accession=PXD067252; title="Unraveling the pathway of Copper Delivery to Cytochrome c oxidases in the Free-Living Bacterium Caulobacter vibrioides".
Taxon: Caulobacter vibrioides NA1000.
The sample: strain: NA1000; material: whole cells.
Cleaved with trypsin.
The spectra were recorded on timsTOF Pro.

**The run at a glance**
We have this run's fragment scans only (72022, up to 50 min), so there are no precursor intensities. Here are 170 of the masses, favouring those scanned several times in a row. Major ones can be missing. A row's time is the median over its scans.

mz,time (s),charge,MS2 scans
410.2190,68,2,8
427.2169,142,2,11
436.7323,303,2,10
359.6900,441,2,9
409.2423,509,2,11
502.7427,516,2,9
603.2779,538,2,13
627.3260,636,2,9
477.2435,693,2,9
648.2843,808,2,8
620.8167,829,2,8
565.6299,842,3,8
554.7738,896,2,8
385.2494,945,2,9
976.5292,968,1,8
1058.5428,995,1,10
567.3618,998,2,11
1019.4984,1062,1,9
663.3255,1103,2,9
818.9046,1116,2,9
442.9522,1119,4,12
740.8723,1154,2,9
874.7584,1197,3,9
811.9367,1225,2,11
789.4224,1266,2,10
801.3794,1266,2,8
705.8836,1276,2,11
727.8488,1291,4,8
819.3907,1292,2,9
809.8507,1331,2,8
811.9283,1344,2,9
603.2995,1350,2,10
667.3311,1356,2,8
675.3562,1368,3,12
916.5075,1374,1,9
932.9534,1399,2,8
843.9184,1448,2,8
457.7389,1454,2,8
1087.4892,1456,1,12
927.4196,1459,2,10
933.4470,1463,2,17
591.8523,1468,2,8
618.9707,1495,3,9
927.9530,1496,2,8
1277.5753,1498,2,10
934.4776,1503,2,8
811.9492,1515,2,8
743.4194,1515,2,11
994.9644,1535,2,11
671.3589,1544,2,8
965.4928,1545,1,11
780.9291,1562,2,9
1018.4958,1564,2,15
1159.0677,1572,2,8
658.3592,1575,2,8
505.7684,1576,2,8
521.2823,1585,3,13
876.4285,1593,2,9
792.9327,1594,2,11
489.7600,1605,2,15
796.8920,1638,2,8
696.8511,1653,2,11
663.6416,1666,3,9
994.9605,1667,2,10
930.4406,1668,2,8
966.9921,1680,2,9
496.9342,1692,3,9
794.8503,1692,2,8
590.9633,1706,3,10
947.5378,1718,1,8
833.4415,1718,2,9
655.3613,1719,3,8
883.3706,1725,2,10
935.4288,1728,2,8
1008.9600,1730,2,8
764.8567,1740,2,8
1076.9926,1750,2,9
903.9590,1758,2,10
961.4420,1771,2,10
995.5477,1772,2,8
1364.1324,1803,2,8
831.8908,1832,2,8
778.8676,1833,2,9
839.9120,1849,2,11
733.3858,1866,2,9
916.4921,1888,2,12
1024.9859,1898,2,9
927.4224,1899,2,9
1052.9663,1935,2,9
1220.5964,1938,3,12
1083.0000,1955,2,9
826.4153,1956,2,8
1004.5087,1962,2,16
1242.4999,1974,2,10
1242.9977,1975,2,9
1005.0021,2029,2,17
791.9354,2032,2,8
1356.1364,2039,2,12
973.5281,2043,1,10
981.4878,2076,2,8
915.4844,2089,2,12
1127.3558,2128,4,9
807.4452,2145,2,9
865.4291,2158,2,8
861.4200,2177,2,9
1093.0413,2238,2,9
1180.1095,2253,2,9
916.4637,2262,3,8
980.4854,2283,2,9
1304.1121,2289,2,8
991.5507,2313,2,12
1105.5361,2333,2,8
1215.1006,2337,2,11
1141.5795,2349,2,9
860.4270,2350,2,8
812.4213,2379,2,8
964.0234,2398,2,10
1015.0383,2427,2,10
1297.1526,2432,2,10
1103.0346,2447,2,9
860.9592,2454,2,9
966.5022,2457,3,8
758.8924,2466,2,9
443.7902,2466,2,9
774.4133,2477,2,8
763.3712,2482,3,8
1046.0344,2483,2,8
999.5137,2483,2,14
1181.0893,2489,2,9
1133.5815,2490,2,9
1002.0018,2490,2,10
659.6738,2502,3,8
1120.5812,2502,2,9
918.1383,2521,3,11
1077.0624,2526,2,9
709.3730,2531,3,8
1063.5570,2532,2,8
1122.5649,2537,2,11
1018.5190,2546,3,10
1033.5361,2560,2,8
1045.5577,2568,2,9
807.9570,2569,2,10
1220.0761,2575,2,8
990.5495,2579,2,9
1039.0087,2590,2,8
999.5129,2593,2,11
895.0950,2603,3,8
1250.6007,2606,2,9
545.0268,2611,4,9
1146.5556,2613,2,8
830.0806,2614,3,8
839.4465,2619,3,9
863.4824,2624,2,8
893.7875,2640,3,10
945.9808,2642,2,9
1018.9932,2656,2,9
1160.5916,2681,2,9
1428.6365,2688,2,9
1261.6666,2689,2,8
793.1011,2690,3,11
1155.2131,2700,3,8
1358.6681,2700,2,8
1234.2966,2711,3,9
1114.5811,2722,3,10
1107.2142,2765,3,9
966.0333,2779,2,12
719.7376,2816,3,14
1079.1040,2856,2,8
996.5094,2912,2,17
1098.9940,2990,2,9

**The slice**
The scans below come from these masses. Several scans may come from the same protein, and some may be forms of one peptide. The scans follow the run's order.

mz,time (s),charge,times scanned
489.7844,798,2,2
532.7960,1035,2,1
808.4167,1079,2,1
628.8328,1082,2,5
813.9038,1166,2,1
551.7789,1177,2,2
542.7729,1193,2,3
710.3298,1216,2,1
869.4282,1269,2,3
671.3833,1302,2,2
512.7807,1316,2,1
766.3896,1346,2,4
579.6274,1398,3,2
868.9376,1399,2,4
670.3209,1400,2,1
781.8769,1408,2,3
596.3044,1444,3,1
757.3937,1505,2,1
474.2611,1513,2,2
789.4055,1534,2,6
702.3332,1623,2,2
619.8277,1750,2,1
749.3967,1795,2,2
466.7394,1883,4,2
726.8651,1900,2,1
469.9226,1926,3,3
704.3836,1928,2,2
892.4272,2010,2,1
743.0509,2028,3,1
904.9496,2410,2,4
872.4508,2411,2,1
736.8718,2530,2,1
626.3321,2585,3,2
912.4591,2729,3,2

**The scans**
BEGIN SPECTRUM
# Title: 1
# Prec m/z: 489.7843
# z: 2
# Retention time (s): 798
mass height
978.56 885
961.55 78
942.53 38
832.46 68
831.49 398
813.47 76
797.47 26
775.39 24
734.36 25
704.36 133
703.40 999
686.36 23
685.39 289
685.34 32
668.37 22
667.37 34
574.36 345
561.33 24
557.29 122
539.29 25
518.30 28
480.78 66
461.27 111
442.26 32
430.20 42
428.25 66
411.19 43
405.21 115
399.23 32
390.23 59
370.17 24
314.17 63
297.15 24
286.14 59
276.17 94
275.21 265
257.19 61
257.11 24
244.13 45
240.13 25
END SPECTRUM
Fragment assignments: 275.21 is y2 +KK | 390.23 is y3 +D | 461.27 is y4 +A | 574.36 is y5 +L | 703.40 is y6 +E | 831.49 is y7 +K | 276.17 is b2 +FK | 405.21 is b3 +E | 518.30 is b4 +L | 704.36 is b6 +AD | 832.46 is b7 +K | 685.39 is y6-H2O | 686.36 is b6-H2O | 480.78 is precursor-H2O++ | 978.56 is precursor | 314.17 is int ELA | 428.25 is int LADK | 442.26 is int KELA
Assignment: FKELADKK
Probability correct: 99%
Source protein: 2-isopropylmalate synthase (leuA, B8H607)

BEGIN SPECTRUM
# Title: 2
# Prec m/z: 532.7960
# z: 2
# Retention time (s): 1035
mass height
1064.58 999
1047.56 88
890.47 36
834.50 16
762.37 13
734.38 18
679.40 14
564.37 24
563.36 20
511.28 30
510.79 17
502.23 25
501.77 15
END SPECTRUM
Fragment assignments: 563.36 is y4 | 834.50 is y6 +RD | 502.23 is b4 | 762.37 is b6 +FL | 890.47 is b7 +K | 734.38 is a6 | 1064.58 is precursor
Assignment: TERDFLKR
Probability correct: 90%
Source protein: 2-isopropylmalate synthase (leuA, B8H607)

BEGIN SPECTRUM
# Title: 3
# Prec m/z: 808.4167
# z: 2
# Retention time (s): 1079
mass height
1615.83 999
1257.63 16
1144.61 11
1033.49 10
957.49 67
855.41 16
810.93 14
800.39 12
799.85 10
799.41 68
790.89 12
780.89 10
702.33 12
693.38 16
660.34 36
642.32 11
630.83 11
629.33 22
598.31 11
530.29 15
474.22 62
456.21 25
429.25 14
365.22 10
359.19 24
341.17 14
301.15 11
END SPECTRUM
Fragment assignments: 660.34 is y6 | 957.49 is y9 +PTV | 1257.63 is y12 +N[Deamidated]GK | 629.33 is y12++ | 693.38 is y13++ +K | 359.19 is b3 +ETK | 474.22 is b4 +N[Deamidated] | 456.21 is b4-H2O | 642.32 is b6-NH3 | 799.41 is precursor-H2O++ | 1615.83 is precursor | 301.15 is int KN[Deamidated]G | 429.25 is int KN[Deamidated]GK
Assignment: ETKN[Deamidated]GKPTVLGDEAR
Probability correct: 90%
Source protein: Intermediate filament-like cell shape determinant creS (creS, A0A0H3CD98)

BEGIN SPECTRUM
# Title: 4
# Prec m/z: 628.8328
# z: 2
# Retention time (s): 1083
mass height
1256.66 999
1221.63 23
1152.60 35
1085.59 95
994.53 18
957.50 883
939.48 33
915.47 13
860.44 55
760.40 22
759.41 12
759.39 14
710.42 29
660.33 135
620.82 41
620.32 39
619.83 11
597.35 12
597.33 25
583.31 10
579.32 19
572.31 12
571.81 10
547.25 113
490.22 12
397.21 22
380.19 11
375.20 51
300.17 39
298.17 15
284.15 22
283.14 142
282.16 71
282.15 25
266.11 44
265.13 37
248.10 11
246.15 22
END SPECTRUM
Fragment assignments: 246.15 is y2 +AR | 375.20 is y3 +E | 490.22 is y4 +D | 547.25 is y5 +G | 660.33 is y6 +L | 759.39 is y7 +V | 860.44 is y8 +T | 957.50 is y9 +P | 1085.59 is y10 +K | 571.81 is y11++ +G | 300.17 is b3 +NGK | 397.21 is b4 +P | 597.33 is b6 +TV | 710.42 is b7 +L | 939.48 is y9-H2O | 282.16 is b3-H2O | 283.14 is b3-NH3 | 380.19 is b4-NH3 | 579.32 is b6-H2O | 619.83 is precursor-H2O++ | 620.32 is precursor-NH3++ | 1256.66 is precursor | 298.17 is int PTV | 583.31 is int PTVLGD | 572.31 is y11++ M+1 | 620.82 is precursor-NH3++ M+1
Assignment: NGKPTVLGDEAR
Probability correct: 99%
Source protein: Intermediate filament-like cell shape determinant creS (creS, A0A0H3CD98)

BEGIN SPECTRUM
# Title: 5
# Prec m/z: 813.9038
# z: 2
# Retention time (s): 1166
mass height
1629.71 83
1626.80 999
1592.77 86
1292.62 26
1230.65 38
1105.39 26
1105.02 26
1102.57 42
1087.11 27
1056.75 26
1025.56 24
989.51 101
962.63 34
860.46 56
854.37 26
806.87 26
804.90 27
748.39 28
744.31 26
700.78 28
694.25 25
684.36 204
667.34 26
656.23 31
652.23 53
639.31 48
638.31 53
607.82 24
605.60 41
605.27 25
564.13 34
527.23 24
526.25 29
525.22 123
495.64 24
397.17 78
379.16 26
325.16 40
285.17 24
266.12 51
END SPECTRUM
Fragment assignments: 860.46 is y8 | 989.51 is y9 +E | 1102.57 is y10 +I | 1230.65 is y11 +Q | 684.36 is y12++ +H | 748.39 is y13++ +Q | 397.17 is b3 +MQH | 525.22 is b4 +Q | 638.31 is b5 +I | 854.37 is b7 +ES | 285.17 is y2-H2O | 379.16 is b3-H2O | 804.90 is precursor-H2O++ | 1626.80 is precursor
Assignment: MQHQIESTQAIGQR
Probability correct: 99%
Source protein: Intermediate filament-like cell shape determinant creS (creS, A0A0H3CD98)

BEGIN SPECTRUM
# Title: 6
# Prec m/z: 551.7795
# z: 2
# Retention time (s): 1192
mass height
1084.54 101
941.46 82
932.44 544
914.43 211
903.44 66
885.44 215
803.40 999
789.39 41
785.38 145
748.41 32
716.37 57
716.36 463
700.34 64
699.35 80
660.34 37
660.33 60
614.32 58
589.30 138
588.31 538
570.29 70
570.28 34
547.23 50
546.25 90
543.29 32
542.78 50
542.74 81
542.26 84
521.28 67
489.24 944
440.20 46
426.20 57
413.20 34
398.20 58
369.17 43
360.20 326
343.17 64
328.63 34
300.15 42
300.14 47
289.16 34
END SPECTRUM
Fragment assignments: 289.16 is y2 +NR | 360.20 is y3 +A | 489.24 is y4 +E | 588.31 is y5 +V | 716.37 is y6 +Q | 803.40 is y7 +S | 932.44 is y8 +E | 300.15 is b3 +GLE | 614.32 is b6 +SQV | 343.17 is y3-NH3 | 570.29 is y5-H2O | 699.35 is y6-NH3 | 785.38 is y7-H2O | 914.43 is y8-H2O | 369.17 is b4-H2O | 542.78 is precursor-H2O++
Assignment: GLESQVEANR
Probability correct: 99%
Source protein: Intermediate filament-like cell shape determinant creS (creS, A0A0H3CD98)

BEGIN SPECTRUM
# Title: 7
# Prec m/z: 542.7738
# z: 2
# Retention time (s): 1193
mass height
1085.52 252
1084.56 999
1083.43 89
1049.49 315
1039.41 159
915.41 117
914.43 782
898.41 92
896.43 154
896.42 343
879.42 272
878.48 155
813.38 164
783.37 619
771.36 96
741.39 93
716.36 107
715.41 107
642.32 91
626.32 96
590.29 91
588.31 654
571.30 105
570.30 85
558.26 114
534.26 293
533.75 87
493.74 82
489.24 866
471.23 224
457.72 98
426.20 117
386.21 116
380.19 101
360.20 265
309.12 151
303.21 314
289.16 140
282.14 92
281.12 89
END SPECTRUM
Relative to scan 6, the neutral mass is about 18.01 Da lighter. Shared peaks include scan 6's y2, y3, y4, y5 and y6. Shifted by that mass: that scan's b3 to 282.14, y8 to 914.43.
Fragment assignments: 289.16 is y2 +NR | 360.20 is y3 +A | 489.24 is y4 +E | 588.31 is y5 +V | 716.36 is y6 +Q | 914.43 is y8 +E[Dehydrated]S | 457.72 is y8++ | 282.14 is b3 +GLE[Dehydrated] | 471.23 is y4-H2O | 570.30 is y5-H2O | 896.42 is y8-H2O | 534.26 is precursor-NH3++ | 426.20 is int E[Dehydrated]SQV
Assignment: GLE[Dehydrated]SQVEANR
Probability correct: 55%
Close rivals: GLES[Dehydrated]QVEANR (35%)
Source protein: Intermediate filament-like cell shape determinant creS (creS, A0A0H3CD98)

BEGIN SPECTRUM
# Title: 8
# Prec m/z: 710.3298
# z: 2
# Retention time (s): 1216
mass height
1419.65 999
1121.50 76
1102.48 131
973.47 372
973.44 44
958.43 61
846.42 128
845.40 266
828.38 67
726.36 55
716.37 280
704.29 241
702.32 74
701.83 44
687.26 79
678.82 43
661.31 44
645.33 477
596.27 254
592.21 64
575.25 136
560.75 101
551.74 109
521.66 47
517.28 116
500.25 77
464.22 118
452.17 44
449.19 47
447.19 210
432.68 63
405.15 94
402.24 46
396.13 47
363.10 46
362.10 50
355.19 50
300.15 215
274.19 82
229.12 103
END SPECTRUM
Fragment assignments: 274.19 is y2 +VR | 402.24 is y3 +Q | 517.28 is y4 +D | 645.33 is y5 +Q | 716.37 is y6 +A | 845.40 is y7 +E | 973.47 is y8 +Q | 560.75 is y9++ +M[Oxidation] | 596.27 is y10++ +A | 229.12 is b2 +LD | 300.15 is b3 +A | 447.19 is b4 +M[Oxidation] | 575.25 is b5 +Q | 704.29 is b6 +E | 500.25 is y4-NH3 | 828.38 is y7-NH3 | 1102.48 is y9-H2O | 551.74 is y9-H2O++ | 687.26 is b6-NH3 | 1419.65 is precursor | 405.15 is int M[Oxidation]QE
Assignment: LDAM[Oxidation]QEAQDQVR
Probability correct: 99%
Source protein: Intermediate filament-like cell shape determinant creS (creS, A0A0H3CD98)

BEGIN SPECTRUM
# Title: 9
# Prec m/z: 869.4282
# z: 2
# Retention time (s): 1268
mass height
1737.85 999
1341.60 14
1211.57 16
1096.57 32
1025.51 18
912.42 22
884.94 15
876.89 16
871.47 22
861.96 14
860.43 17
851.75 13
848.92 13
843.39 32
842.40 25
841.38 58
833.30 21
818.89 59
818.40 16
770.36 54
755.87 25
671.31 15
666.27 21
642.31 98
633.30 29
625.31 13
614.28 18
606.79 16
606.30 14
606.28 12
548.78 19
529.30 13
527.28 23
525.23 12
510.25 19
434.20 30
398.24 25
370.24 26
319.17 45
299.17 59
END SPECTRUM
Fragment assignments: 319.17 is y3 +SGR | 434.20 is y4 +D | 633.30 is y6 +QA | 770.36 is y7 +H | 841.38 is y8 +A | 912.42 is y9 +A | 1025.51 is y10 +L | 1096.57 is y11 +A | 548.78 is y11++ | 1211.57 is y12 +N[Deamidated] | 606.30 is y12++ | 755.87 is y15++ +AVE | 299.17 is b3 +VQA | 398.24 is b4 +V | 527.28 is b5 +E | 642.31 is b6 +N[Deamidated] | 510.25 is b5-NH3 | 370.24 is a4 | 860.43 is precursor-H2O++ | 1737.85 is precursor
Assignment: VQAVEN[Deamidated]ALAAHQADSGR
Probability correct: 99%
Source protein: Intermediate filament-like cell shape determinant creS (creS, A0A0H3CD98)

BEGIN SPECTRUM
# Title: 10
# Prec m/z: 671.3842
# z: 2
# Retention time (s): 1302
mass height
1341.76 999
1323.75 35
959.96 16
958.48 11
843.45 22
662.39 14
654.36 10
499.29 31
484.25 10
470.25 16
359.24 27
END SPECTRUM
Fragment assignments: 359.24 is y3 +LAR | 843.45 is y8 | 958.48 is y9 +D | 499.29 is b4 | 662.39 is precursor-H2O++ | 1341.76 is precursor
Assignment: KRVDQAGLDLAR
Probability correct: 90%
Source protein: Intermediate filament-like cell shape determinant creS (creS, A0A0H3CD98)

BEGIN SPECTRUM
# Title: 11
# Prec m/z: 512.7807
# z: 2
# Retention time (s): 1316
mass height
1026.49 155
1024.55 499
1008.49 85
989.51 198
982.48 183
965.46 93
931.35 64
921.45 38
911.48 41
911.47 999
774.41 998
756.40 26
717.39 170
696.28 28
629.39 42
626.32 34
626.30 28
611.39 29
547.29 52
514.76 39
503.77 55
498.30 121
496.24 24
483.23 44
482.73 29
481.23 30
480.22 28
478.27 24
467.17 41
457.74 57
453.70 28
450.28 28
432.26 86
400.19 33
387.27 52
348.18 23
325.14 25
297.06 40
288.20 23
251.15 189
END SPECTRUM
Fragment assignments: 432.26 is y4 | 547.29 is y5 +D | 717.39 is y7 +GL | 774.41 is y8 +G | 911.47 is y9 +H | 251.15 is b2 +IH | 478.27 is b5 +GGL | 756.40 is y8-H2O | 450.28 is a5 | 503.77 is precursor-H2O++ | 1024.55 is precursor
Assignment: IHGGLDSIGR
Probability correct: 99%
Source protein: Intermediate filament-like cell shape determinant creS (creS, A0A0H3CD98)

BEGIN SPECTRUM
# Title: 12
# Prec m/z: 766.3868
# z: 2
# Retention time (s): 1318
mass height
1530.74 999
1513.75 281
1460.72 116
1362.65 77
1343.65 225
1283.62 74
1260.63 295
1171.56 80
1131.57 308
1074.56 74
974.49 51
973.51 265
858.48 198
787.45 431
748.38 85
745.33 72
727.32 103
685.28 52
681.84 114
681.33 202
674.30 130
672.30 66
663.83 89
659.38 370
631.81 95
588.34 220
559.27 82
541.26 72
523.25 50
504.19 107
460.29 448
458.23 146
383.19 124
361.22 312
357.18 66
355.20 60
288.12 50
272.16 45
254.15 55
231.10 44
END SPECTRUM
Fragment assignments: 361.22 is y3 +SVR | 460.29 is y4 +V | 588.34 is y5 +Q | 659.38 is y6 +A | 787.45 is y7 +Q | 858.48 is y8 +A | 973.51 is y9 +D | 1074.56 is y10 +T | 1131.57 is y11 +G | 1260.63 is y12 +E | 681.33 is y13++ +T | 1460.72 is y14 +V | 272.16 is b3 +AVT | 458.23 is b5 +EG | 559.27 is b6 +T | 674.30 is b7 +D | 745.33 is b8 +A | 1171.56 is b12 | 1343.65 is y13-H2O | 254.15 is b3-H2O | 383.19 is b4-H2O | 541.26 is b6-H2O | 727.32 is b8-H2O | 231.10 is int TE
Assignment: AVTEGTDAQAQVSVR
Probability correct: 99%
Source protein: 2-isopropylmalate synthase (leuA, B8H607)

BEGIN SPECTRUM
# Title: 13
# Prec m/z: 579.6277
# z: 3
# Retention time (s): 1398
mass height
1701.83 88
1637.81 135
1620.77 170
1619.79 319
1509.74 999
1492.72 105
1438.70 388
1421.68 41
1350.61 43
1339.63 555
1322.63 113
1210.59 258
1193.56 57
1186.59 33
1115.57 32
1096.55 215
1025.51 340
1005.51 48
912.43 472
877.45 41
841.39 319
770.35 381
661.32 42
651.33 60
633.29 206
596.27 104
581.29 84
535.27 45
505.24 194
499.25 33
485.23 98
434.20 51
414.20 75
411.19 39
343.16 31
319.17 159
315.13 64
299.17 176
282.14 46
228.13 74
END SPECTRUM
Against scan 9, this peptide measures about 0.98 Da lighter. Shared peaks include that scan's y3, y4, y6, y7, y8, y9, y10 and y11. Moved by the same mass: that scan's y12 to 1210.59.
Fragment assignments: 319.17 is y3 +SGR | 434.20 is y4 +D | 505.24 is y5 +A | 633.29 is y6 +Q | 770.35 is y7 +H | 841.39 is y8 +A | 912.43 is y9 +A | 1025.51 is y10 +L | 1096.55 is y11 +A | 1210.59 is y12 +N | 1339.63 is y13 +E | 1438.70 is y14 +V | 1509.74 is y15 +A | 1637.81 is y16 +Q | 228.13 is b2 +VQ | 299.17 is b3 +A | 1193.56 is y12-NH3 | 661.32 is y13-H2O++ | 1421.68 is y14-NH3 | 1492.72 is y15-NH3 | 1619.79 is y16-H2O | 1620.77 is y16-NH3 | 282.14 is b3-NH3 | 315.13 is int ENA | 343.16 is int VEN | 414.20 is int AVEN
Assignment: VQAVENALAAHQADSGR
Probability correct: 99%
Source protein: Intermediate filament-like cell shape determinant creS (creS, A0A0H3CD98)

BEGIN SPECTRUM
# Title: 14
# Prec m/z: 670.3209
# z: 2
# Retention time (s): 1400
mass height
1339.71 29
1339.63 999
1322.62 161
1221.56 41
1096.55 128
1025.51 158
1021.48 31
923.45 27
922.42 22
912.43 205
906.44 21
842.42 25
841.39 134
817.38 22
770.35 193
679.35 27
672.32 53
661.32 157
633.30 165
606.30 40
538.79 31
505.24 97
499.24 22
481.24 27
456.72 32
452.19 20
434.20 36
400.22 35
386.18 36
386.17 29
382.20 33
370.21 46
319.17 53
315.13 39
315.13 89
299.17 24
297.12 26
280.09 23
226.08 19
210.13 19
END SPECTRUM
Compared with scan 13, the neutral mass is about 397.23 Da lighter. Recurring here: scan 13's y4, y5, y6, y7, y8, y9, y10 and y11.
Fragment assignments: 319.17 is y3 +SGR | 434.20 is y4 +D | 505.24 is y5 +A | 633.30 is y6 +Q | 770.35 is y7 +H | 841.39 is y8 +A | 912.43 is y9 +A | 456.72 is y9++ | 1025.51 is y10 +L | 1096.55 is y11 +A | 315.13 is b3 +ENA | 499.24 is b5 +LA | 906.44 is b9 | 1021.48 is b10 +D | 226.08 is b2-H2O | 297.12 is b3-H2O | 481.24 is b5-H2O | 817.38 is b8-H2O | 661.32 is precursor-H2O++ | 1339.63 is precursor | 299.17 is int NAL | 370.21 is int NALA | 452.19 is int HQAD
Assignment: ENALAAHQADSGR
Probability correct: 99%
Source protein: Intermediate filament-like cell shape determinant creS (creS, A0A0H3CD98)

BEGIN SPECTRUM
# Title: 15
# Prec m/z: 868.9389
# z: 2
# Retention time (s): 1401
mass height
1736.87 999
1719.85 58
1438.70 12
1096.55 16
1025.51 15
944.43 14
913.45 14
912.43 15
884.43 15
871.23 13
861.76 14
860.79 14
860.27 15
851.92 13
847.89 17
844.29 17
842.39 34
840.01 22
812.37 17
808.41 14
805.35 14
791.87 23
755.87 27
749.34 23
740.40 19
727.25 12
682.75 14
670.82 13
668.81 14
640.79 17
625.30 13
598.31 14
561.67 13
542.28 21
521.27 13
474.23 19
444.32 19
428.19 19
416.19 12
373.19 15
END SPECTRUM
The same neutral mass as scan 13, at another charge and at about the same time. Recurring here: scan 13's y9, y10, y11 and y14.
Fragment assignments: 912.43 is y9 | 1025.51 is y10 +L | 1096.55 is y11 +A | 1438.70 is y14 +VEN | 416.19 is y4-H2O | 808.41 is b8-NH3 | 1736.87 is precursor
Assignment: VQAVENALAAHQADSGR
Probability correct: 90%
Source protein: Intermediate filament-like cell shape determinant creS (creS, A0A0H3CD98)

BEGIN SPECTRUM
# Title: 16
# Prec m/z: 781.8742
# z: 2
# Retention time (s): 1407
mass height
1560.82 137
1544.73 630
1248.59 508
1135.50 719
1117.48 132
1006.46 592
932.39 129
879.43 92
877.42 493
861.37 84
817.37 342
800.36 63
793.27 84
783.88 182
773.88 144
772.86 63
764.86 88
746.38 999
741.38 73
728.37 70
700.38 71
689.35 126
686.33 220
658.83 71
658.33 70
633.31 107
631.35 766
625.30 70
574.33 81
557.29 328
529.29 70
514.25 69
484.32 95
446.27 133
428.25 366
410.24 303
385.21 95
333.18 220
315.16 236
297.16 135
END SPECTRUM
Fragment assignments: 333.18 is y3 +SAR | 446.27 is y4 +I | 574.33 is y5 +Q | 631.35 is y6 +G | 746.38 is y7 +N[Deamidated] | 877.42 is y8 +M | 1006.46 is y9 +E | 1135.50 is y10 +E | 1248.59 is y11 +L | 315.16 is b3 +ADK | 428.25 is b4 +L | 557.29 is b5 +E | 686.33 is b6 +E | 817.37 is b7 +M | 932.39 is b8 +N[Deamidated] | 1117.48 is b10 +GQ | 728.37 is y7-H2O | 297.16 is b3-H2O | 410.24 is b4-H2O | 800.36 is b7-NH3 | 529.29 is a5 | 658.33 is a6
Assignment: ADKLEEMN[Deamidated]GQISAR
Probability correct: 99%
Source protein: Intermediate filament-like cell shape determinant creS (creS, A0A0H3CD98)

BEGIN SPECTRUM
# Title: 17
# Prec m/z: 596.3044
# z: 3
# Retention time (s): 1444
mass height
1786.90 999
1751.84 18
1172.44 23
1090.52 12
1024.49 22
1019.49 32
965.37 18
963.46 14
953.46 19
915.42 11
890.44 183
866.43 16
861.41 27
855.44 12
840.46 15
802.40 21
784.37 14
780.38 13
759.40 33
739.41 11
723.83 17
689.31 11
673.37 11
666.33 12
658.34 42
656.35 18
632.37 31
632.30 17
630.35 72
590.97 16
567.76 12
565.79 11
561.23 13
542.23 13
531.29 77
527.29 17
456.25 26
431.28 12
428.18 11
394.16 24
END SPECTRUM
Fragment assignments: 673.37 is y5 | 666.33 is y11++ | 723.83 is y12++ +D | 780.38 is y13++ +L | 456.25 is b4 | 527.29 is b5 +A | 658.34 is b6 +M | 915.42 is b8 +QE | 656.35 is y5-NH3 | 855.44 is y7-NH3
Assignment: ARLDAMQEAQDQVRR
Probability correct: 90%
Source protein: Intermediate filament-like cell shape determinant creS (creS, A0A0H3CD98)

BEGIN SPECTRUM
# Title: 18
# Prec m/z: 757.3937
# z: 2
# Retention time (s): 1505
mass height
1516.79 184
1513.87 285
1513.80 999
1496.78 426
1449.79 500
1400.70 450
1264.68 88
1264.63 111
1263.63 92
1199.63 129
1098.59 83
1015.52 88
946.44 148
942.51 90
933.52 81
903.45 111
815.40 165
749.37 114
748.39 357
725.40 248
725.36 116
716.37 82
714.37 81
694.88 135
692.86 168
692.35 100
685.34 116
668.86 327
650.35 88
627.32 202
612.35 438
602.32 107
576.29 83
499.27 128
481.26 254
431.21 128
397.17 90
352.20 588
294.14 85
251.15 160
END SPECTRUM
Fragment assignments: 431.21 is y3 +HM[Oxidation]K | 627.32 is y5 +PV | 714.37 is y6 +S | 815.40 is y7 +T | 1015.52 is y9 +IS | 1263.63 is y11 +TF | 1400.70 is y12 +H | 251.15 is b2 +IH | 352.20 is b3 +T | 499.27 is b4 +F | 612.35 is b5 +I | 1098.59 is y10-CH4SO | 1199.63 is y11-CH4SO | 692.35 is y12-NH3++ | 481.26 is b4-H2O | 748.39 is precursor-H2O++ | 692.86 is y12-NH3++ M+1 | 1264.63 is y11 M+1
Assignment: IHTFISTSPVHM[Oxidation]K
Probability correct: 99%
Source protein: 2-isopropylmalate synthase (leuA, B8H607)

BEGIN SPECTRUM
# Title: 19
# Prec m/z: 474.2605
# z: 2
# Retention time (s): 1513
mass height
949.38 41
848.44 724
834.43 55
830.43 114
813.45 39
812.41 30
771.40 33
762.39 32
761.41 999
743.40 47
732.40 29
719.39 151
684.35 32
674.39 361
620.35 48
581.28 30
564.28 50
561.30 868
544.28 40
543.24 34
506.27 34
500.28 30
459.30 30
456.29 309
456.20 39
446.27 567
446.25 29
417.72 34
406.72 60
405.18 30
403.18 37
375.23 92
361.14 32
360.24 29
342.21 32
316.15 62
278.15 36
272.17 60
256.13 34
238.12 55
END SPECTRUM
Fragment assignments: 375.23 is y3 +SLR | 446.27 is y4 +A | 561.30 is y5 +D | 674.39 is y6 +L | 761.41 is y7 +S | 848.44 is y8 +S | 544.28 is y5-NH3 | 743.40 is y7-H2O | 830.43 is y8-H2O | 256.13 is b3-H2O | 316.15 is int SLD | 403.18 is int SSLD
Assignment: VSSLDASLR
Probability correct: 99%
Source protein: Intermediate filament-like cell shape determinant creS (creS, A0A0H3CD98)

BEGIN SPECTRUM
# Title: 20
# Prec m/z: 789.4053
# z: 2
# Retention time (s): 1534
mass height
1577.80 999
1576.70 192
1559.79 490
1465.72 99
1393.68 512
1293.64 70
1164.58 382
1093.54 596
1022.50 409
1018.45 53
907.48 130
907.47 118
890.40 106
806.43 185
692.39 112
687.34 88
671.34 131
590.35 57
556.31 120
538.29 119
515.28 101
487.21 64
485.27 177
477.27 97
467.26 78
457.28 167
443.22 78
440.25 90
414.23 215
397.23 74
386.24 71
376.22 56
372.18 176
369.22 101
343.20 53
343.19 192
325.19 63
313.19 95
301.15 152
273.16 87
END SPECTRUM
Fragment assignments: 376.22 is y4 | 477.27 is y5 +T | 590.35 is y6 +L | 806.43 is y8 +DT | 907.48 is y9 +T | 1022.50 is y10 +D | 1093.54 is y11 +A | 1164.58 is y12 +A | 1393.68 is y15 +TGA | 343.20 is b4 | 414.23 is b5 +A | 485.27 is b6 +A | 556.31 is b7 +A | 671.34 is b8 +D | 325.19 is b4-H2O | 467.26 is b6-H2O | 538.29 is b7-H2O | 386.24 is a5 | 457.28 is a6 | 1577.80 is precursor
Assignment: IATGAAADTDTLTASAK
Probability correct: 99%
Source protein: 2-isopropylmalate synthase (leuA, B8H607)

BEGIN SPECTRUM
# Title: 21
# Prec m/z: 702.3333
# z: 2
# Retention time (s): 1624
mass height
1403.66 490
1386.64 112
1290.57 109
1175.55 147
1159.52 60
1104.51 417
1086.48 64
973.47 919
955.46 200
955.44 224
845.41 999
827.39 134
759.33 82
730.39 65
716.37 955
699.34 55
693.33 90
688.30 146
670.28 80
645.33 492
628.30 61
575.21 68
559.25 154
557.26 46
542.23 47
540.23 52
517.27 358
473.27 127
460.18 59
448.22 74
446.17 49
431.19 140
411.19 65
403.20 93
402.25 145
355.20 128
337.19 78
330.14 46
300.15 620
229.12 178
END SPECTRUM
Relative to scan 8, the neutral mass is about 15.99 Da lighter. The peaks in common include that scan's b2, b3, y3, y4, y5, y6, y7 and y8. Moved by the same mass: scan 8's b4 to 431.19, b5 to 559.25, b6 to 688.30.
Fragment assignments: 402.25 is y3 +QVR | 517.27 is y4 +D | 645.33 is y5 +Q | 716.37 is y6 +A | 845.41 is y7 +E | 973.47 is y8 +Q | 1104.51 is y9 +M | 1175.55 is y10 +A | 1290.57 is y11 +D | 229.12 is b2 +LD | 300.15 is b3 +A | 431.19 is b4 +M | 559.25 is b5 +Q | 688.30 is b6 +E | 759.33 is b7 +A | 628.30 is y5-NH3 | 699.34 is y6-NH3 | 955.46 is y8-H2O | 542.23 is b5-NH3 | 670.28 is b6-H2O | 403.20 is a4 | 693.33 is precursor-H2O++ | 1403.66 is precursor | 446.17 is int DAMQ | 460.18 is int AMQE
Assignment: LDAMQEAQDQVR
Probability correct: 99%
Source protein: Intermediate filament-like cell shape determinant creS (creS, A0A0H3CD98)

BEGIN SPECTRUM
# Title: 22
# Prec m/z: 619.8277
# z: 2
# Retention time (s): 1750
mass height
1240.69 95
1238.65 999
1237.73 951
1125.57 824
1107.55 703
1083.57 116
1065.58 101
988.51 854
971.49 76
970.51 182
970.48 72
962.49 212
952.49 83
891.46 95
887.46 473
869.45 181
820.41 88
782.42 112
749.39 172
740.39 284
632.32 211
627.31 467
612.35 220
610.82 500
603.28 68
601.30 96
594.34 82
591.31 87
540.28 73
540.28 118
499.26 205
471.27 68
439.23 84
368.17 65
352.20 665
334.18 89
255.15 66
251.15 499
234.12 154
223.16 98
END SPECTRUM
Against scan 18, this peptide measures about 275.13 Da lighter. Recurring here: that scan's b2, b3, b4 and b5. Moved by the same mass: that scan's y6 to 439.23 (y4 here), y7 to 540.28 (y5 here), y9 to 740.39 (y7 here), y11 to 988.51 (y9 here), y12 to 1125.57 (y10 here).
Fragment assignments: 255.15 is y2 +VH | 439.23 is y4 +SP | 540.28 is y5 +T | 627.31 is y6 +S | 740.39 is y7 +I | 988.51 is y9 +TF | 1125.57 is y10 +H | 251.15 is b2 +IH | 352.20 is b3 +T | 499.26 is b4 +F | 612.35 is b5 +I | 887.46 is b8 +STS | 1083.57 is b10 +PV | 970.51 is y9-H2O | 1107.55 is y10-H2O | 334.18 is b3-H2O | 594.34 is b5-H2O | 782.42 is b7-H2O | 869.45 is b8-H2O | 1065.58 is b10-H2O | 223.16 is a2 | 471.27 is a4 | 610.82 is precursor-H2O++ | 1238.65 is precursor
Assignment: IHTFISTSPVH
Probability correct: 99%
Source protein: 2-isopropylmalate synthase (leuA, B8H607)

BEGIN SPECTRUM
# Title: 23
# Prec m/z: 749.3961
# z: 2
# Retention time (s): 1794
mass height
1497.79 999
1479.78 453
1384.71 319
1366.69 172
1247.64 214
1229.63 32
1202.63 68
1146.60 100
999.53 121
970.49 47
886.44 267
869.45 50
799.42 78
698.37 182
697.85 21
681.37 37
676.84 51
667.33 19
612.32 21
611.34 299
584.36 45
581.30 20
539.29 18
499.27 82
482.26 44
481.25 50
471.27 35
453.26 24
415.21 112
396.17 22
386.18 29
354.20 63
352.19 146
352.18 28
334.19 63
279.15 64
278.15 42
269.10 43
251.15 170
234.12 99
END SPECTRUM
Against scan 18, the neutral mass is about 16.00 Da lighter. Recurring here: that scan's b2, b3 and b4. Shifted by that mass: that scan's y3 to 415.21, y5 to 611.34, y6 to 698.37, y7 to 799.42, y9 to 999.53.
Fragment assignments: 278.15 is y2 +MK | 415.21 is y3 +H | 611.34 is y5 +PV | 698.37 is y6 +S | 799.42 is y7 +T | 886.44 is y8 +S | 999.53 is y9 +I | 1146.60 is y10 +F | 1247.64 is y11 +T | 1384.71 is y12 +H | 251.15 is b2 +IH | 352.19 is b3 +T | 499.27 is b4 +F | 1229.63 is y11-H2O | 1366.69 is y12-H2O | 334.19 is b3-H2O | 481.25 is b4-H2O | 681.37 is b6-H2O | 869.45 is b8-H2O | 1202.63 is b11-H2O | 667.33 is b12-H2O++ | 471.27 is a4 | 1497.79 is precursor | 386.18 is int HTF
Assignment: IHTFISTSPVHMK
Probability correct: 99%
Source protein: 2-isopropylmalate synthase (leuA, B8H607)

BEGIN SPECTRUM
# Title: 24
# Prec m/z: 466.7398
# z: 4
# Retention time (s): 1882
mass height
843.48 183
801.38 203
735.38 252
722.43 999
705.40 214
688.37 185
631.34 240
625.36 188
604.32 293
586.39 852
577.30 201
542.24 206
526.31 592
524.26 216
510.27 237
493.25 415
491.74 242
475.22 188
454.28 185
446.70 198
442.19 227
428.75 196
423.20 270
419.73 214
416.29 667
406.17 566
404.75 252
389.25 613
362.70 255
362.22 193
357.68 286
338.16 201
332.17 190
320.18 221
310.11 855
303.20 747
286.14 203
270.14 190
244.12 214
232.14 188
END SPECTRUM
Fragment assignments: 389.25 is y3 +ITR | 526.31 is y4 +H | 722.43 is y6 +PV | 310.11 is b3 +GDH | 423.20 is b4 +L | 705.40 is y6-NH3
Assignment: GDHLPYGTSVDPVHITR
Probability correct: 90%
Source protein: 2-isopropylmalate synthase (leuA, B8H607)

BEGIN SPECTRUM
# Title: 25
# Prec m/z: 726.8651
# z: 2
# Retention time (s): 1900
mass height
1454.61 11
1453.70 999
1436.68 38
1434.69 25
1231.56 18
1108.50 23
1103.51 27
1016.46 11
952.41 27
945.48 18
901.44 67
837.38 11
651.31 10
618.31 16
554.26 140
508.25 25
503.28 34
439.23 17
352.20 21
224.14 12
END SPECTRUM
Fragment assignments: 508.25 is y4 | 945.48 is b8
Assignment: RDNVVVFDTTMR
Probability correct: 60%
Source protein: 2-isopropylmalate synthase (leuA, B8H607), if the peptide is right

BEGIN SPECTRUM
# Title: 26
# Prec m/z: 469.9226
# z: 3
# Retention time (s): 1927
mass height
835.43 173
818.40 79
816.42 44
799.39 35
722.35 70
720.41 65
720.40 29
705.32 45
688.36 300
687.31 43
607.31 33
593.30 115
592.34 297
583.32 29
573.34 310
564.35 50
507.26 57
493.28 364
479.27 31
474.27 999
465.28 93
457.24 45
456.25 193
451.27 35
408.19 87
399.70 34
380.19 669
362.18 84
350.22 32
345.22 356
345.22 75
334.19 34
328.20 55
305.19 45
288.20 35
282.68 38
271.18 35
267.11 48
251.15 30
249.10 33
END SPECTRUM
Fragment assignments: 288.20 is y2 +LR | 345.22 is y3 +G | 474.27 is y4 +E | 573.34 is y5 +V | 688.36 is y6 +D | 816.42 is y7 +Q | 583.32 is y10++ +HLV | 380.19 is b3 +IEH | 493.28 is b4 +L | 592.34 is b5 +V | 720.41 is b6 +Q | 835.43 is b7 +D | 271.18 is y2-NH3 | 328.20 is y3-NH3 | 456.25 is y4-H2O | 457.24 is y4-NH3 | 799.39 is y7-NH3 | 362.18 is b3-H2O | 818.40 is b7-NH3 | 465.28 is a4 | 564.35 is a5 | 249.10 is int EH-H2O | 251.15 is int HL | 267.11 is int EH | 350.22 is int HLV
Assignment: IEHLVQDVEGLR
Probability correct: 99%
Source protein: Intermediate filament-like cell shape determinant creS (creS, A0A0H3CD98)

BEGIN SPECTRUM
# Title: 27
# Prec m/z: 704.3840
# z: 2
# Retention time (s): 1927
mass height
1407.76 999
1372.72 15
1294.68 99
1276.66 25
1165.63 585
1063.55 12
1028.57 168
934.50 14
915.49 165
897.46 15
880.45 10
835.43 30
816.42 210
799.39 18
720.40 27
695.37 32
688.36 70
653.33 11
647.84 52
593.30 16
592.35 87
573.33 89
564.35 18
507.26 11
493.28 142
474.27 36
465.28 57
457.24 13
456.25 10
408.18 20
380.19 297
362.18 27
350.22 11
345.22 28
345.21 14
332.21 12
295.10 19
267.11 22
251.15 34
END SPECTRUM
Same neutral mass as scan 26, in a different charge state and at about the same time. The peaks in common include scan 26's b5, b6, b7, y3, y4, y5, y6 and y7.
Fragment assignments: 345.22 is y3 +GLR | 474.27 is y4 +E | 573.33 is y5 +V | 688.36 is y6 +D | 816.42 is y7 +Q | 915.49 is y8 +V | 1028.57 is y9 +L | 1165.63 is y10 +H | 1294.68 is y11 +E | 647.84 is y11++ | 380.19 is b3 +IEH | 493.28 is b4 +L | 592.35 is b5 +V | 720.40 is b6 +Q | 835.43 is b7 +D | 934.50 is b8 +V | 1063.55 is b9 +E | 457.24 is y4-NH3 | 799.39 is y7-NH3 | 1276.66 is y11-H2O | 362.18 is b3-H2O | 465.28 is a4 | 564.35 is a5 | 695.37 is precursor-H2O++ | 1407.76 is precursor | 350.22 is int HLV
Assignment: IEHLVQDVEGLR
Probability correct: 99%
Source protein: Intermediate filament-like cell shape determinant creS (creS, A0A0H3CD98)

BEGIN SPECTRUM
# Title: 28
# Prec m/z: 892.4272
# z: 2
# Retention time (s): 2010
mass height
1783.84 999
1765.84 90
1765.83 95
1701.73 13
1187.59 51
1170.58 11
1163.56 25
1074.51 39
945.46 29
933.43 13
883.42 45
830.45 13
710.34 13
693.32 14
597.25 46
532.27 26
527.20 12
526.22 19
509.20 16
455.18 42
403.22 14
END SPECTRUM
Fragment assignments: 403.22 is y3 +IDR | 532.27 is y4 +E | 830.45 is y7 +NAL | 945.46 is y8 +D | 1074.51 is y9 +E | 1187.59 is y10 +L | 455.18 is b4 | 526.22 is b5 +A | 597.25 is b6 +A | 710.34 is b7 +L | 1170.58 is y10-NH3 | 509.20 is b5-NH3 | 693.32 is b7-NH3 | 883.42 is precursor-H2O++ | 1783.84 is precursor
Assignment: QT[Dehydrated]QDAALEDNALEIDR
Probability correct: 55%
Close rivals: QTQD[Dehydrated]AALEDNALEIDR (30%)
Source protein: Intermediate filament-like cell shape determinant creS (creS, A0A0H3CD98)

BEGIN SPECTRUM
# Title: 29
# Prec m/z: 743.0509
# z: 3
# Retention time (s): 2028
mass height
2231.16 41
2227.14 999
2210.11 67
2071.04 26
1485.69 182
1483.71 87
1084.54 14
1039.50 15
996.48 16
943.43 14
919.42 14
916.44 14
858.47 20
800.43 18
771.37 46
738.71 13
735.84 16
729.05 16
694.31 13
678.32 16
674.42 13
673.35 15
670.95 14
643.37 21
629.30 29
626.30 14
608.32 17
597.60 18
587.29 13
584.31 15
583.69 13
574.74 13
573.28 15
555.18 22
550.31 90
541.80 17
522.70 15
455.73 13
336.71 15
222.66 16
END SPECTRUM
Fragment assignments: 222.66 is y3++ +RLR | 336.71 is y5++ +ID | 550.31 is y9++ | 2071.04 is y18 | 629.30 is b5 | 771.37 is b7 +AA | 541.80 is y9-NH3++ | 996.48 is b9-NH3 | 2227.14 is precursor
Assignment: RQTQDAALEDNALEIDRLR
Probability correct: 90%
Source protein: Intermediate filament-like cell shape determinant creS (creS, A0A0H3CD98)

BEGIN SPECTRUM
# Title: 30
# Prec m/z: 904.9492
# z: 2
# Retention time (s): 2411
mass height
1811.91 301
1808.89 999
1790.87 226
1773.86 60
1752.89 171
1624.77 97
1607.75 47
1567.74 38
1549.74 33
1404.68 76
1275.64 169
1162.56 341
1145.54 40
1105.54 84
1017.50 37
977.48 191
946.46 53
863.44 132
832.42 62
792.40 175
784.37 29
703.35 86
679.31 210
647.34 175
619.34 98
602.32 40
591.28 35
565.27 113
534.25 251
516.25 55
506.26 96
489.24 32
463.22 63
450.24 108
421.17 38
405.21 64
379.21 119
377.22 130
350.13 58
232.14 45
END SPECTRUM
Fragment assignments: 232.14 is y2 +GR | 379.21 is y3 +F | 450.24 is y4 +A | 565.27 is y5 +D | 679.31 is y6 +N | 792.40 is y7 +L | 863.44 is y8 +A | 977.48 is y9 +N | 1105.54 is y10 +Q | 1162.56 is y11 +G | 1275.64 is y12 +L | 1404.68 is y13 +E | 1567.74 is y14 +Y | 784.37 is y14++ | 1624.77 is y15 +G | 405.21 is b4 | 534.25 is b5 +E | 647.34 is b6 +L | 832.42 is b8 +GQ | 946.46 is b9 +N | 1017.50 is b10 +A | 1145.54 is y11-NH3 | 1549.74 is y14-H2O | 1607.75 is y15-NH3 | 516.25 is b5-H2O | 377.22 is a4 | 506.26 is a5 | 619.34 is a6 | 1808.89 is precursor | 350.13 is int GYE | 463.22 is int LGYE
Assignment: ALGYELGQNALNDAFGR
Probability correct: 99%
Source protein: 2-isopropylmalate synthase (leuA, B8H607)

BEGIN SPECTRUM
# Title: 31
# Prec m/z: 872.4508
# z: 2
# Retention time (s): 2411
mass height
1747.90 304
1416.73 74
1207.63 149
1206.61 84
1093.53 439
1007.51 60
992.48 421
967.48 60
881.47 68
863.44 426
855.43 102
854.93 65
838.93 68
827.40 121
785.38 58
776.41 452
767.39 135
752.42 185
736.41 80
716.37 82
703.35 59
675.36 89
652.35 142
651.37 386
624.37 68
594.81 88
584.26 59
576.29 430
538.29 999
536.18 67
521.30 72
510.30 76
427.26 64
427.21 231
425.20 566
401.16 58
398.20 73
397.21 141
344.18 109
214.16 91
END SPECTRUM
Fragment assignments: 576.29 is y5 | 675.36 is y6 +V | 776.41 is y7 +T | 863.44 is y8 +S | 992.48 is y9 +E | 1093.53 is y10 +T | 1206.61 is y11 +I | 425.20 is b4 | 538.29 is b5 +L | 651.37 is b6 +I | 752.42 is b7 +T | 881.47 is b8 +E | 594.81 is y11-H2O++ | 716.37 is y13-NH3++ | 397.21 is a4 | 344.18 is int ITE | 427.26 is int IAEL
Assignment: [Gln->pyro-Glu]-QIAELITESTVC[Carbamidomethyl]GLAR
Probability correct: 99%
Source protein: 2-isopropylmalate synthase (leuA, B8H607)

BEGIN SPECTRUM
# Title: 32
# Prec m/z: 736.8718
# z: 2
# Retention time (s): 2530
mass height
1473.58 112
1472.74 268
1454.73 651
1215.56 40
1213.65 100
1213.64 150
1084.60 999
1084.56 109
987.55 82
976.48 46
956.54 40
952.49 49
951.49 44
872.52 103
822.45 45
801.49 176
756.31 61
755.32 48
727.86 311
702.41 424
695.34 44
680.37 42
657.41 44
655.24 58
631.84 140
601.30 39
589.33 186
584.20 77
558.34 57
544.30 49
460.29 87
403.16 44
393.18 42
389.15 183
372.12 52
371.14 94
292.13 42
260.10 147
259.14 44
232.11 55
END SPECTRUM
Fragment assignments: 460.29 is y4 | 589.33 is y5 +E | 702.41 is y6 +L | 801.49 is y7 +V | 872.52 is y8 +A | 987.55 is y9 +D | 1084.60 is y10 +P | 1213.64 is y11 +E | 260.10 is b2 +QM | 389.15 is b3 +E | 259.14 is y2-NH3 | 371.14 is b3-H2O | 372.12 is b3-NH3 | 584.20 is b5-NH3 | 655.24 is b6-NH3 | 232.11 is a2 | 727.86 is precursor-H2O++ | 1472.74 is precursor
Assignment: QMEPDAVLEAITR
Probability correct: 99%
Source protein: 2-isopropylmalate synthase (leuA, B8H607)

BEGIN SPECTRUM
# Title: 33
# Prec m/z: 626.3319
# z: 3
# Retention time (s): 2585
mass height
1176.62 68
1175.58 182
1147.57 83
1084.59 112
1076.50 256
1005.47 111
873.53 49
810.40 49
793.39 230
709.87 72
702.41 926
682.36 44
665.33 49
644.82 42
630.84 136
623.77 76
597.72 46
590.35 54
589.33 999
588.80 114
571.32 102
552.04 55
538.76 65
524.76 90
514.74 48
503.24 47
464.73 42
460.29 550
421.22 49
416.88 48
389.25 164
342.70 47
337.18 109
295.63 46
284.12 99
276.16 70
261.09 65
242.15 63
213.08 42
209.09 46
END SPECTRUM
Against scan 32, the neutral mass is about 404.24 Da heavier. The peaks in common include that scan's y4, y5, y6 and y10. Shifted by that mass: that scan's b3 to 793.39 (b6 here).
Fragment assignments: 276.16 is y2 +TR | 389.25 is y3 +I | 460.29 is y4 +A | 589.33 is y5 +E | 702.41 is y6 +L | 1084.59 is y10 | 793.39 is b6 | 1005.47 is b8 +PD | 503.24 is b8++ | 1076.50 is b9 +A | 538.76 is b9++ | 1175.58 is b10 +V | 644.82 is b11++ +L | 571.32 is y5-H2O | 342.70 is y6-H2O++ | 1147.57 is a10 | 213.08 is int PD | 242.15 is int LQ | 261.09 is int ME | 284.12 is int PDA
Assignment: YKLQMEPDAVLEAITR
Probability correct: 99%
Source protein: 2-isopropylmalate synthase (leuA, B8H607)

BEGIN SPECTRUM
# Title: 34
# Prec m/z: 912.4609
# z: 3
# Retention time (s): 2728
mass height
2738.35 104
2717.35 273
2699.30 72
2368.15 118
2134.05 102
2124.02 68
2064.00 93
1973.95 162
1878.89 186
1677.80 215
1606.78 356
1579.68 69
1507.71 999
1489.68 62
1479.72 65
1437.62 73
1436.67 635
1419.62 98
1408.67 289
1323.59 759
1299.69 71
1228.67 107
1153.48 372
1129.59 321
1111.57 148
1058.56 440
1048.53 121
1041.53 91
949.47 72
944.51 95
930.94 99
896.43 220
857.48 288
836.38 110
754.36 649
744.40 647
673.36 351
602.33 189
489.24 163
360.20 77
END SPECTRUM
Fragment assignments: 360.20 is y4 | 489.24 is y5 +E | 602.33 is y6 +I | 673.36 is y7 +A | 744.40 is y8 +A | 857.48 is y9 +I | 944.51 is y10 +S | 1058.56 is y11 +N | 1129.59 is y12 +A | 1228.67 is y13 +V | 1299.69 is y14 +A | 1153.48 is b10 | 1323.59 is b12 +LG | 1436.67 is b13 +L | 1507.71 is b14 +A | 754.36 is b14++ | 1606.78 is b15 +V | 1677.80 is b16 +A | 896.43 is b17++ +N | 1878.89 is b18 +S | 2134.05 is b21 +IAA | 1041.53 is y11-NH3 | 930.94 is b18-H2O++ | 1973.95 is b19-H2O | 1408.67 is a13 | 1479.72 is a14
Assignment: AIFSAHC[Carbamidomethyl]HNDLGLAVANSIAAIEGGAR
Probability correct: 99%
Source protein: 2-isopropylmalate synthase (leuA, B8H607)

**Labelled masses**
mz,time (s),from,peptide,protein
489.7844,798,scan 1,FKELADKK,leuA
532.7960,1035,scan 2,TERDFLKR,leuA
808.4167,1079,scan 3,ETKN[Deamidated]GKPTVLGDEAR,creS
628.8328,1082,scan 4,NGKPTVLGDEAR,creS
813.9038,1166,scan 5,MQHQIESTQAIGQR,creS
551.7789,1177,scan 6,GLESQVEANR,creS
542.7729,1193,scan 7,GLE[Dehydrated]SQVEANR (site uncertain),creS
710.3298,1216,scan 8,LDAM[Oxidation]QEAQDQVR,creS
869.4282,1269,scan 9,VQAVEN[Deamidated]ALAAHQADSGR,creS
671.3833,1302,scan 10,KRVDQAGLDLAR,creS
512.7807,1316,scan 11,IHGGLDSIGR,creS
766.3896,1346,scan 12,AVTEGTDAQAQVSVR,leuA
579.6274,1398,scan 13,VQAVENALAAHQADSGR,creS
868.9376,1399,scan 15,VQAVENALAAHQADSGR,creS
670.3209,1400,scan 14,ENALAAHQADSGR,creS
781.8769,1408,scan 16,ADKLEEMN[Deamidated]GQISAR,creS
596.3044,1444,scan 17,ARLDAMQEAQDQVRR,creS
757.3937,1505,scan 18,IHTFISTSPVHM[Oxidation]K,leuA
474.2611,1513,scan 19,VSSLDASLR,creS
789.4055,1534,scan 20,IATGAAADTDTLTASAK,leuA
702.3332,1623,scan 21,LDAMQEAQDQVR,creS
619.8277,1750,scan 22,IHTFISTSPVH,leuA
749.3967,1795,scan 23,IHTFISTSPVHMK,leuA
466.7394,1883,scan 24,GDHLPYGTSVDPVHITR,leuA
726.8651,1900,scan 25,RDNVVVFDTTMR (uncertain),"leuA, if the peptide is right"
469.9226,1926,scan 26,IEHLVQDVEGLR,creS
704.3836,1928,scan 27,IEHLVQDVEGLR,creS
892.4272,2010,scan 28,QT[Dehydrated]QDAALEDNALEIDR (site uncertain),creS
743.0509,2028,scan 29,RQTQDAALEDNALEIDRLR,creS
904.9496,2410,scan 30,ALGYELGQNALNDAFGR,leuA
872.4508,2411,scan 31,[Gln->pyro-Glu]-QIAELITESTVC[Carbamidomethyl]GLAR,leuA
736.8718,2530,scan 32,QMEPDAVLEAITR,leuA
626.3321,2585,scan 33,YKLQMEPDAVLEAITR,leuA
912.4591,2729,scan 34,AIFSAHC[Carbamidomethyl]HNDLGLAVANSIAAIEGGAR,leuA

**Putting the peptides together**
- Scans 1, 2, 12, 18, 20, 22, 23, 24, 30, 31, 32, 33 and 34: 12 peptides of 2-isopropylmalate synthase (leuA, B8H607). These scans cover residues 70-85, 106-134, 156-163, 207-233, 262-278, 353-377, 461-475 and 482-498 of its 524 residues. Scan 25 may belong here too.
- Scans 3, 4, 5, 6, 7, 8, 9, 10, 11, 13, 14, 15, 16, 17, 19, 21, 26, 27, 28 and 29: 15 peptides of Intermediate filament-like cell shape determinant creS (creS, A0A0H3CD98). These scans cover residues 10-24, 28-41, 45-54, 129-147, 157-165, 171-182, 218-229, 248-264, 268-277, 294-307 and 390-404 of its 457 residues.